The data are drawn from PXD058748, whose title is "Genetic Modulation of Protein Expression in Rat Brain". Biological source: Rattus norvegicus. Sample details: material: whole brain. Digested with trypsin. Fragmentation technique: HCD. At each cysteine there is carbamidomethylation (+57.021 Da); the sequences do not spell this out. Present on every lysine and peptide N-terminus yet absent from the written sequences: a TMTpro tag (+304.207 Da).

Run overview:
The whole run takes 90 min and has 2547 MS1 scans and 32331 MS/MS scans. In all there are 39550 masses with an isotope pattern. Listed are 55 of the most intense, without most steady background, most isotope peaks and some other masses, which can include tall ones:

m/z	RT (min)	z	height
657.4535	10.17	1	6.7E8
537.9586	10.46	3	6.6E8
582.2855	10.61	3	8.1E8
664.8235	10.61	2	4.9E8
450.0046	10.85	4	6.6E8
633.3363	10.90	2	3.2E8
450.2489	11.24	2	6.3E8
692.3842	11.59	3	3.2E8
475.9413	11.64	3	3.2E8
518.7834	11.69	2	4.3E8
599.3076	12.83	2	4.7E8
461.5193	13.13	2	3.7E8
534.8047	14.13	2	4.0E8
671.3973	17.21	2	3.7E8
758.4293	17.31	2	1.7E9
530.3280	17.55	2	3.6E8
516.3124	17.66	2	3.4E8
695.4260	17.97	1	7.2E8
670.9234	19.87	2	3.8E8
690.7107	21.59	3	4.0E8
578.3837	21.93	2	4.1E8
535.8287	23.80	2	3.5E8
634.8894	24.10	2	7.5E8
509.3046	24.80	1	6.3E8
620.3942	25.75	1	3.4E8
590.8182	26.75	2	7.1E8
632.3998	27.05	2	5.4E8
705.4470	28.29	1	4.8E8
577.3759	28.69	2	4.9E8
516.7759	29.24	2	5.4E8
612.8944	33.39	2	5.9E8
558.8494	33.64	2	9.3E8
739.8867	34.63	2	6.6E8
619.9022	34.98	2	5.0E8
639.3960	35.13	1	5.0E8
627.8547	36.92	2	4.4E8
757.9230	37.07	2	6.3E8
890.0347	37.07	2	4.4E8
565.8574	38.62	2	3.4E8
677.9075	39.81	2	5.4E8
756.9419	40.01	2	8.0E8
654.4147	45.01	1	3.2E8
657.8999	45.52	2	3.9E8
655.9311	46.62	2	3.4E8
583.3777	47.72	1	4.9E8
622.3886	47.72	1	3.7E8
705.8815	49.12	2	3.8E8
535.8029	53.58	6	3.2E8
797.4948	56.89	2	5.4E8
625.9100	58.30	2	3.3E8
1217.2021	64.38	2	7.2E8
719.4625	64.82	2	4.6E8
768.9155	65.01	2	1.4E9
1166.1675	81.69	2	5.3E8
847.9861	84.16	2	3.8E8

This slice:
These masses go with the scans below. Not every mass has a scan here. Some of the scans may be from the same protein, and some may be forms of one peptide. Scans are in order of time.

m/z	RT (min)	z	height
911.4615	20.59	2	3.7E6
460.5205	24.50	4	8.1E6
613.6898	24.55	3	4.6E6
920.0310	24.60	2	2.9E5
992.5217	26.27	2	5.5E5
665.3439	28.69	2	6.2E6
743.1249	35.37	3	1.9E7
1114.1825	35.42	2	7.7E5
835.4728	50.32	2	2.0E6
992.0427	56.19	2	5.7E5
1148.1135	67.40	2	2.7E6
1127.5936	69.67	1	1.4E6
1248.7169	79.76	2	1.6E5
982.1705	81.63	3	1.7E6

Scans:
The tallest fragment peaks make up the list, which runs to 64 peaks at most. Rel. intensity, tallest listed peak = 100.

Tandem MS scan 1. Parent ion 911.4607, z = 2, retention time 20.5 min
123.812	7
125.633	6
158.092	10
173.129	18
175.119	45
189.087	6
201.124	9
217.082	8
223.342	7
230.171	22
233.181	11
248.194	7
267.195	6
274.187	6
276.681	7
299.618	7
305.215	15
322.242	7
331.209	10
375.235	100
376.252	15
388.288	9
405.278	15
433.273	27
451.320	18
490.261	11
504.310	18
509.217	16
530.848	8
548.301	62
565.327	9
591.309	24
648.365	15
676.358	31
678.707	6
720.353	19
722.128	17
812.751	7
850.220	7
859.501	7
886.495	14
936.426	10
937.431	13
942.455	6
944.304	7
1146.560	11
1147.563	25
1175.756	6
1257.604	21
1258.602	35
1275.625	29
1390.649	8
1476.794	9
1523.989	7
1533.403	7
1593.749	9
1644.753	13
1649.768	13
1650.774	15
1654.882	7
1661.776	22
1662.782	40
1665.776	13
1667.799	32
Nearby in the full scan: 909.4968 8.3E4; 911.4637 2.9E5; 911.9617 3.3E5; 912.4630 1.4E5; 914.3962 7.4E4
Plausible peptides: {"QDQPLSEETDTVR": "firm"}
Source protein: RCG19966 (Tspyl4, F7EPM0)
Ions assigned: 158.092: y(1)-NH3, 173.129: int(LS-CO), 175.119: y(1), 189.087: int(SE-CO), 201.124: int(LS), 217.082: int(SE), 274.187: y(2), 305.215: cleaved tag, 375.235: y(3), 405.278: a(1), 433.273: b(1), 490.261: y(4), 548.301: b(2), 591.309: y(5), 648.365: a(3), 676.358: b(3), 720.353: y(6), 886.495: b(5), 936.426: y(8), 1146.560: y(10), 1257.604: y(11)-NH3

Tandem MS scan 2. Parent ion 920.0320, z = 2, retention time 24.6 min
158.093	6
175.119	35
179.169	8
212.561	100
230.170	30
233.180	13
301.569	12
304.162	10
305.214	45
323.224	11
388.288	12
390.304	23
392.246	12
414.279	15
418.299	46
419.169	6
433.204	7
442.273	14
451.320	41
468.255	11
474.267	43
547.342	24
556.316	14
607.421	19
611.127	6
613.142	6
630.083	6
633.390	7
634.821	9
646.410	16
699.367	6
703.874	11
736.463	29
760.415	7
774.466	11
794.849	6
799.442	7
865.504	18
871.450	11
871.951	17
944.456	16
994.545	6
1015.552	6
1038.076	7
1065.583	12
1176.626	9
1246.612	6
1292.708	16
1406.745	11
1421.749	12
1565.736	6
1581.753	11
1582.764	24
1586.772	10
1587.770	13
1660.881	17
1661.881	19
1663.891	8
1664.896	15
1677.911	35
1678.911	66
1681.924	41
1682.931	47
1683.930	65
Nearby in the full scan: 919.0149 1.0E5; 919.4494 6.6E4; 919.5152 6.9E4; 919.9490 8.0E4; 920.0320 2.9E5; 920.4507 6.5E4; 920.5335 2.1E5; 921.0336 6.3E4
Plausible peptides: {"LEVQAEEERK": "firm"}
Source protein: Pinin (Pnn, D3ZAY8)
Ions assigned: 305.214: cleaved tag, 390.304: a(1), 418.299: b(1), 451.320: y(1), 547.342: b(2), 607.421: y(2), 646.410: b(3), 736.463: y(3), 774.466: b(4), 865.504: y(4), 994.545: y(5), 1065.583: y(6), 1176.626: y(7)-NH3, 1292.708: y(8), 1421.749: y(9)

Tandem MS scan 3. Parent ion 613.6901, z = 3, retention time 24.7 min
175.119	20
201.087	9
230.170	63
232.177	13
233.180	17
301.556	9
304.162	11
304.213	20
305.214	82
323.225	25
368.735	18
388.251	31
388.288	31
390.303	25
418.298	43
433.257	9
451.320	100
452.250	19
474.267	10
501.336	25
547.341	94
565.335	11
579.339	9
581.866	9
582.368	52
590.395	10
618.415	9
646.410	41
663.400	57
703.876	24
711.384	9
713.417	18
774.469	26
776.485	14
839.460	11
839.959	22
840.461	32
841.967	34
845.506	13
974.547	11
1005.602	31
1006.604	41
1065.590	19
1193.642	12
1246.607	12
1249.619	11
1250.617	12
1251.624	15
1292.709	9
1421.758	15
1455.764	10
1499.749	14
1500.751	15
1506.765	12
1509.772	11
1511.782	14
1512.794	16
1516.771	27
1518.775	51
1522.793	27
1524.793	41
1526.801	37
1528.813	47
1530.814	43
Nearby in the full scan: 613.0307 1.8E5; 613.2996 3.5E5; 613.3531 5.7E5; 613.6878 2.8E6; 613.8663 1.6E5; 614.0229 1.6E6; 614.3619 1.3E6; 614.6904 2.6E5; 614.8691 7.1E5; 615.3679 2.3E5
Same neutral mass as scan 2, in a different charge state and at about the same time. Recurring here: that scan's b(1), b(2), b(3), b(4), y(1), y(6), y(8) and y(9).
Plausible peptides: {"LEVQAEEERK": "firm"}
Source protein: Pinin (Pnn, D3ZAY8)
Ions assigned: 304.213: y(2)(2+), 305.214: cleaved tag, 368.735: y(3)(2+), 390.303: a(1), 418.298: b(1), 433.257: y(4)(2+), 451.320: y(1), 547.341: b(2), 590.395: y(2)-NH3, 618.415: a(3), 646.410: b(3), 711.384: y(9)(2+), 774.469: b(4), 845.506: b(5), 974.547: b(6), 1065.590: y(6), 1193.642: y(7), 1292.709: y(8), 1421.758: y(9)

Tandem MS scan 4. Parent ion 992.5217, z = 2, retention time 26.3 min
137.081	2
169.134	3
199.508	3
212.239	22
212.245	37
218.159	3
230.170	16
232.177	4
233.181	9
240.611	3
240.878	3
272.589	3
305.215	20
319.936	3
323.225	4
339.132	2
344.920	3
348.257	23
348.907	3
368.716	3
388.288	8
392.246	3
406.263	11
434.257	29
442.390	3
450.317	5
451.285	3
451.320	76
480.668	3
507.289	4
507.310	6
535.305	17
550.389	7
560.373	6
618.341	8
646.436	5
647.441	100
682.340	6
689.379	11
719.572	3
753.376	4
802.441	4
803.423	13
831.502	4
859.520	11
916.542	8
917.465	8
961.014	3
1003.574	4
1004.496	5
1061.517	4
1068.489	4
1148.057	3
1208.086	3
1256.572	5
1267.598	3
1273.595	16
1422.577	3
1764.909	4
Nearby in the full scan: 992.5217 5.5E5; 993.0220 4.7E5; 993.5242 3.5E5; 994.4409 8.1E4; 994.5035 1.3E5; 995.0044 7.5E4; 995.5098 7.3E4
Plausible peptides: {"ETM[Oxidation]ANNSGPDPVK": "firm"}
Source protein: MAP7 domain-containing protein 1 (Map7d1, A0A8I5ZM56)
Ions assigned: 305.215: cleaved tag, 406.263: a(1), 434.257: b(1), 451.320: y(1), 507.310: a(2), 535.305: b(2), 550.389: y(2), 618.341: b(3)-CH4SO, 647.441: y(3), 682.340: b(3), 689.379: b(4)-CH4SO, 753.376: b(4), 803.423: b(5)-CH4SO, 859.520: y(5), 916.542: y(6), 917.465: b(6)-CH4SO, 1003.574: y(7), 1004.496: b(7)-CH4SO, 1061.517: b(8)-CH4SO, 1068.489: b(7), 1273.595: b(10)-CH4SO

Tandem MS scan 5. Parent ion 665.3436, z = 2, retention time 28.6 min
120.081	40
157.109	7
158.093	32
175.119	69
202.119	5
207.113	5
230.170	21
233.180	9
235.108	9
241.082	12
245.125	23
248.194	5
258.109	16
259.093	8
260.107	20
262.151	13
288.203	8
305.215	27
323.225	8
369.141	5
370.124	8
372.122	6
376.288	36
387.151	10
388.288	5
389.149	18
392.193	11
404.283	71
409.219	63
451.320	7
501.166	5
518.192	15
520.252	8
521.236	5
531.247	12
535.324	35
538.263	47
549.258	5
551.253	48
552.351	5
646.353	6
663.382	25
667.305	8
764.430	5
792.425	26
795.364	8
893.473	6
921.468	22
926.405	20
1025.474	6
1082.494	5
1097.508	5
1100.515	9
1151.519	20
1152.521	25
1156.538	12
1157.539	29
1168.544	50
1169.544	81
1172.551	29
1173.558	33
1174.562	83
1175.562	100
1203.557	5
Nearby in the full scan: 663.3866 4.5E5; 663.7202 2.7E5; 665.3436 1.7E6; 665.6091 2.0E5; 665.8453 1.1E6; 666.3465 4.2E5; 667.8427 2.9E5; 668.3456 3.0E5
Plausible peptides: {"VMQETFDR": "speculative", "VMEQTFDR": "speculative"}
The peaks leave doubt about the order of one residue pair.
Ions assigned (best match): 120.081: Imm-F, 157.109: y(1)-H2O, 158.093: y(1)-NH3, 175.119: y(1), 305.215: cleaved tag, 376.288: a(1), 389.149: int(MQE), 404.283: b(1), 520.252: y(4)-H2O, 521.236: y(4)-NH3, 535.324: b(2), 538.263: y(4), 646.353: b(3)-NH3, 663.382: b(3), 667.305: y(5), 764.430: a(4), 792.425: b(4), 795.364: y(6), 893.473: b(5), 926.405: y(7)

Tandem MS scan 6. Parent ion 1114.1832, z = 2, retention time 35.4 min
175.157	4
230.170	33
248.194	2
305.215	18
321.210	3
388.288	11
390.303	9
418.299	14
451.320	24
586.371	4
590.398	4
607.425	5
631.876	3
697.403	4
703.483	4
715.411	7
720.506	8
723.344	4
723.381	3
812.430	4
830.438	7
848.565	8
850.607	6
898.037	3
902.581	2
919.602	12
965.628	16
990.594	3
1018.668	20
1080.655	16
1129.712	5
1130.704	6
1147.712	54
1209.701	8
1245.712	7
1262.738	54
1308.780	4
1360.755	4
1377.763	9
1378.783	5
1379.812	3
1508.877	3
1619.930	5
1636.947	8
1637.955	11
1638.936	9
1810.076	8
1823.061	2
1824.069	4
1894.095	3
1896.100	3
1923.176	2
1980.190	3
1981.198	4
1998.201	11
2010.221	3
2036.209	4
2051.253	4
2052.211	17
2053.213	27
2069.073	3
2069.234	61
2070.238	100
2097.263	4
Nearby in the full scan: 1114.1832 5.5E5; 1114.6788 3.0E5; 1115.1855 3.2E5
Plausible peptides: {"LKDDEVAQLRK": "firm"}
Source protein: L-lactate dehydrogenase B chain (Ldhb, P42123)
Ions assigned: 305.215: cleaved tag, 390.303: a(1), 418.299: b(1), 451.320: y(1), 590.398: y(2)-NH3, 607.425: y(2), 631.876: y(8)(2+), 703.483: y(3)-NH3, 720.506: y(3), 848.565: y(4), 850.607: b(2), 902.581: y(5)-NH3, 919.602: y(5), 965.628: b(3), 1018.668: y(6), 1080.655: b(4), 1129.712: y(7)-H2O, 1147.712: y(7), 1209.701: b(5), 1245.712: y(8)-NH3, 1262.738: y(8), 1308.780: b(6), 1377.763: y(9), 1379.812: b(7), 1810.076: y(10)

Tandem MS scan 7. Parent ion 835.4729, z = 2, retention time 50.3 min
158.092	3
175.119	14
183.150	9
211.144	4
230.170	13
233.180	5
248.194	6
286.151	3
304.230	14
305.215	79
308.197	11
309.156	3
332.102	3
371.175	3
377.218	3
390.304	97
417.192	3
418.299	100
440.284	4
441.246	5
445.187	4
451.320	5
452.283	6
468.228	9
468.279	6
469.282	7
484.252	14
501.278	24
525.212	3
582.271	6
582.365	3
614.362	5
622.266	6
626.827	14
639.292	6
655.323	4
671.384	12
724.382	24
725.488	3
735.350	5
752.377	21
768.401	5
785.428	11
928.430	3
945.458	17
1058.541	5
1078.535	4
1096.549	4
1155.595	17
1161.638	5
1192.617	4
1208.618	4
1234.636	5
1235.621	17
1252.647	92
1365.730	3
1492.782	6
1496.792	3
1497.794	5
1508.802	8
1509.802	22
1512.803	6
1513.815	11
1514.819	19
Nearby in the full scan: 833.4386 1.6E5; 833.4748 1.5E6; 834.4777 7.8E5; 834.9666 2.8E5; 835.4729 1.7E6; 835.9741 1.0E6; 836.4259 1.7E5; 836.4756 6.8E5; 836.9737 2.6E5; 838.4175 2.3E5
Plausible peptides: {"LPPICNGLPTQR": "firm"}
Source protein: Thioredoxin-related transmembrane protein 2 (Tmx2, Q5XIK2)
Ions assigned: 158.092: y(1)-NH3, 175.119: y(1), 183.150: int(PI-CO), 211.144: int(PI), 286.151: y(2)-NH3, 305.215: cleaved tag, 308.197: int(PPI), 332.102: int(CNG), 371.175: int(PIC), 390.304: a(1), 418.299: b(1), 445.187: int(ICNG), 468.228: int(PPIC), 484.252: y(4)-NH3, 501.278: y(4), 582.271: int(PPICN), 614.362: y(5), 626.827: y(11)(2+), 639.292: int(PPICNG), 655.323: int(PICNGL), 671.384: y(6), 725.488: b(4), 768.401: y(7)-NH3, 785.428: y(7), 928.430: y(8)-NH3, 945.458: y(8), 1058.541: y(9), 1155.595: y(10), 1234.636: y(11)-H2O, 1235.621: y(11)-NH3, 1252.647: y(11)

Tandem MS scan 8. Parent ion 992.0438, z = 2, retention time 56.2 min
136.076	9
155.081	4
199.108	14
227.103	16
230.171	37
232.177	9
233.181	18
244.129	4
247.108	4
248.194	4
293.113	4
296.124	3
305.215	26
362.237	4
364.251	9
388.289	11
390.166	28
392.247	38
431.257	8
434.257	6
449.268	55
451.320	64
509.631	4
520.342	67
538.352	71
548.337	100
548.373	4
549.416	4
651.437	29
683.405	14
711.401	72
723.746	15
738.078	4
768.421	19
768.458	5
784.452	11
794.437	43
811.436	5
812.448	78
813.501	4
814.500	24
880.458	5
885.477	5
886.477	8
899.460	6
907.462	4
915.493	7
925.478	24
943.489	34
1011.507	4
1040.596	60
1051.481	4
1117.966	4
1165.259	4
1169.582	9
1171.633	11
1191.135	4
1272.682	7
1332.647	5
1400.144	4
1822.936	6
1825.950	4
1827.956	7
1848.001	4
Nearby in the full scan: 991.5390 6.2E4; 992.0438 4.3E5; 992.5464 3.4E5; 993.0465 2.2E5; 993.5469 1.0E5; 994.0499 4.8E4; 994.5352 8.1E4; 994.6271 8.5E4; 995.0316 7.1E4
Plausible peptides: {"SGVYTMPEYLSK": "firm"}
Source protein: Sodium/myo-inositol cotransporter (Slc5a3, A0A8I6GM79)
Ions assigned: 136.076: Imm-Y, 199.108: int(PE-CO), 227.103: int(PE), 293.113: int(EY), 305.215: cleaved tag, 364.251: a(1), 390.166: int(PEY), 392.247: b(1), 431.257: b(2)-H2O, 449.268: b(2), 451.320: y(1), 520.342: a(3), 538.352: y(2), 548.337: b(3), 651.437: y(3), 683.405: a(4), 711.401: b(4), 784.452: a(5), 794.437: b(5)-H2O, 812.448: b(5), 814.500: y(4), 915.493: a(6), 925.478: b(6)-H2O, 943.489: b(6), 1040.596: y(6), 1169.582: b(8), 1171.633: y(7), 1272.682: y(8), 1332.647: b(9)

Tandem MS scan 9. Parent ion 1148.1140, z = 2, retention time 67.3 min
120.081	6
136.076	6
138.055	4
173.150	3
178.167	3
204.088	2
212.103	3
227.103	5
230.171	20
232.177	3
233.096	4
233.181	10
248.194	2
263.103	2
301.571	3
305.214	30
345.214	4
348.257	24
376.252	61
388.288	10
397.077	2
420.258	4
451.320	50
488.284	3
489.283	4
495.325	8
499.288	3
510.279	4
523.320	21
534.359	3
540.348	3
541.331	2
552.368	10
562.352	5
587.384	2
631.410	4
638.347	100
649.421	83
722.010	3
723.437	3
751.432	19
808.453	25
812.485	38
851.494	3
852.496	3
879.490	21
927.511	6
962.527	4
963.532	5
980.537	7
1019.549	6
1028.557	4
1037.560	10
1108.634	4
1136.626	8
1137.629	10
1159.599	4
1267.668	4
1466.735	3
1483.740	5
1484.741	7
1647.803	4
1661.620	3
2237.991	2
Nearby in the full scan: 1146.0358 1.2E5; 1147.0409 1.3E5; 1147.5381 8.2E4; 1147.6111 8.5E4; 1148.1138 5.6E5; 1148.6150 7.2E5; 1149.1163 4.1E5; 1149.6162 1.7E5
Plausible peptides: {"AFDLGATGVMTDYPTK": "firm"}
Source protein: Lysophospholipase D GDPD1 (Gdpd1, Q0VGK4)
Ions assigned: 120.081: Imm-F, 136.076: Imm-Y, 233.096: int(MT), 263.103: int(FD), 305.214: cleaved tag, 348.257: a(1), 376.252: b(1), 451.320: y(1), 495.325: a(2), 523.320: b(2), 534.359: y(2)-H2O, 552.368: y(2), 631.410: y(3)-H2O, 638.347: b(3), 649.421: y(3), 723.437: a(4), 751.432: b(4), 808.453: b(5), 812.485: y(4), 851.494: a(6), 879.490: b(6), 927.511: y(5), 962.527: b(7)-H2O, 963.532: b(7)-H2O iso1, 980.537: b(7), 1019.549: b(8)-H2O, 1028.557: y(6), 1037.560: b(8), 1108.634: a(9), 1136.626: b(9), 1137.629: b(9) iso1, 1159.599: y(7), 1267.668: b(10), 1483.740: b(12), 1484.741: b(12) iso1

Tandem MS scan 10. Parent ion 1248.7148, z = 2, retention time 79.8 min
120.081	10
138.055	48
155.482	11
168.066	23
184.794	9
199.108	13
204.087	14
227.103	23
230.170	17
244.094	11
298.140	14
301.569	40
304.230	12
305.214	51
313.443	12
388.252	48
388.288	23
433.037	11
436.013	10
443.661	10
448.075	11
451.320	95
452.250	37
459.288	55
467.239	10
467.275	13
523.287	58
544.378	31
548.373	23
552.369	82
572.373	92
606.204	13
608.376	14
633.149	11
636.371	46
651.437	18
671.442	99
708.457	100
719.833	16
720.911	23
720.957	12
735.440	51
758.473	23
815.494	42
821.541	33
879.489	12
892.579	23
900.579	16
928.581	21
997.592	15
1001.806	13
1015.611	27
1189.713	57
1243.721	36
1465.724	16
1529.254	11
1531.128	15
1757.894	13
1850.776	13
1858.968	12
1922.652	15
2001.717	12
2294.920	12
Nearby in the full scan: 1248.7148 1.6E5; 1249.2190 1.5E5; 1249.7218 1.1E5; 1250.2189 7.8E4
Plausible peptides: {"M[Oxidation]ALVSGISLDPEAAIGVTK": "firm"}
Source protein: Syntaxin 16 (Stx16, D3Z9R7)
Ions assigned: 298.140: int(PEA), 305.214: cleaved tag, 451.320: y(1), 452.250: b(1), 459.288: b(2)-CH4SO, 523.287: b(2), 552.369: y(2), 572.373: b(3)-CH4SO, 608.376: a(3), 636.371: b(3), 651.437: y(3), 671.442: b(4)-CH4SO, 708.457: y(4), 735.440: b(4), 758.473: b(5)-CH4SO, 815.494: b(6)-CH4SO, 821.541: y(5), 879.489: b(6), 892.579: y(6), 928.581: b(7)-CH4SO, 1015.611: b(8)-CH4SO, 1189.713: y(9), 1243.721: b(10)-CH4SO

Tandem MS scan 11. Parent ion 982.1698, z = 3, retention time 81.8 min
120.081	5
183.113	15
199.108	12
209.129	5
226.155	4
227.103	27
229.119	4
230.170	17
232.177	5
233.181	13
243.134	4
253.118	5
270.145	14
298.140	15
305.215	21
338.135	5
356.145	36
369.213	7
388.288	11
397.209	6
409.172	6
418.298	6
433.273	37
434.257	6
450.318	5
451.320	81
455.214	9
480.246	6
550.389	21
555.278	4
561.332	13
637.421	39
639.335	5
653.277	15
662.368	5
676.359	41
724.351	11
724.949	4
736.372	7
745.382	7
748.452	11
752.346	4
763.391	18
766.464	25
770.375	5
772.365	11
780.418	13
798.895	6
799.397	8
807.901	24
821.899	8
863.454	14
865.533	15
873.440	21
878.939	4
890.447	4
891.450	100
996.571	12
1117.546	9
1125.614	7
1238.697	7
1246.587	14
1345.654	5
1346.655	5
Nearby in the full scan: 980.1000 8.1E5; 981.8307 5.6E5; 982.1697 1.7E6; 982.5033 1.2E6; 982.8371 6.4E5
Plausible peptides: {"QQDSQPEEVM[Oxidation]DVLEMVESVK": "firm"}
Source protein: Pinin (Pnn, D3ZAY8)
Ions assigned: 199.108: int(PE-CO), 227.103: int(PE), 229.119: int(EV), 243.134: int(LE), 305.215: cleaved tag, 338.135: int(PEE-H2O), 356.145: int(PEE), 433.273: b(1), 451.320: y(1), 455.214: int(PEEV), 550.389: y(2), 561.332: b(2), 637.421: y(3), 676.359: b(3), 745.382: b(4)-H2O, 748.452: y(4)-H2O, 763.391: b(4), 766.464: y(4), 863.454: a(5), 865.533: y(5), 873.440: b(5)-H2O, 891.450: b(5), 996.571: y(6), 1117.546: b(7), 1125.614: y(7), 1238.697: y(8), 1246.587: b(8), 1345.654: b(9), 1346.655: b(9) iso1

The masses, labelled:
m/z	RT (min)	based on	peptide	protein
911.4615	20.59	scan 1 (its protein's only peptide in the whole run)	QDQPLSEETDTVR	Tspyl4 (rests on one peptide)
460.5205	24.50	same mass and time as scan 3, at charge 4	LEVQAEEERK	Pnn
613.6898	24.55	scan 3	LEVQAEEERK	Pnn
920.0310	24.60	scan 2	LEVQAEEERK	Pnn
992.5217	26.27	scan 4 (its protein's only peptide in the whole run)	ETM[Oxidation]ANNSGPDPVK	Map7d1 (rests on one peptide)
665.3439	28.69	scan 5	VMQETFDR (only a guess)	-
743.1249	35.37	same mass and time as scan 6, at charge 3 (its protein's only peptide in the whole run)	LKDDEVAQLRK	Ldhb (rests on one peptide)
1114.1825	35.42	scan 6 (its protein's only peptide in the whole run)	LKDDEVAQLRK	Ldhb (rests on one peptide)
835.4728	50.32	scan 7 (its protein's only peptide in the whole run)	LPPICNGLPTQR	Tmx2 (rests on one peptide)
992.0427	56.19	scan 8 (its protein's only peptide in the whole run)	SGVYTMPEYLSK	Slc5a3 (rests on one peptide)
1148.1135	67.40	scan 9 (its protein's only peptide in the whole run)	AFDLGATGVMTDYPTK	Gdpd1 (rests on one peptide)
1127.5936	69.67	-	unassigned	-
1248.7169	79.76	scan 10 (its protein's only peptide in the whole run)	M[Oxidation]ALVSGISLDPEAAIGVTK	Stx16 (rests on one peptide)
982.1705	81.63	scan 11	QQDSQPEEVM[Oxidation]DVLEMVESVK	Pnn

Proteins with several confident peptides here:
- Scans 2, 3 and 11: 2 peptides of Pinin (Pnn, D3ZAY8). These scans cover residues 177-186 and 377-396 of its 729 residues.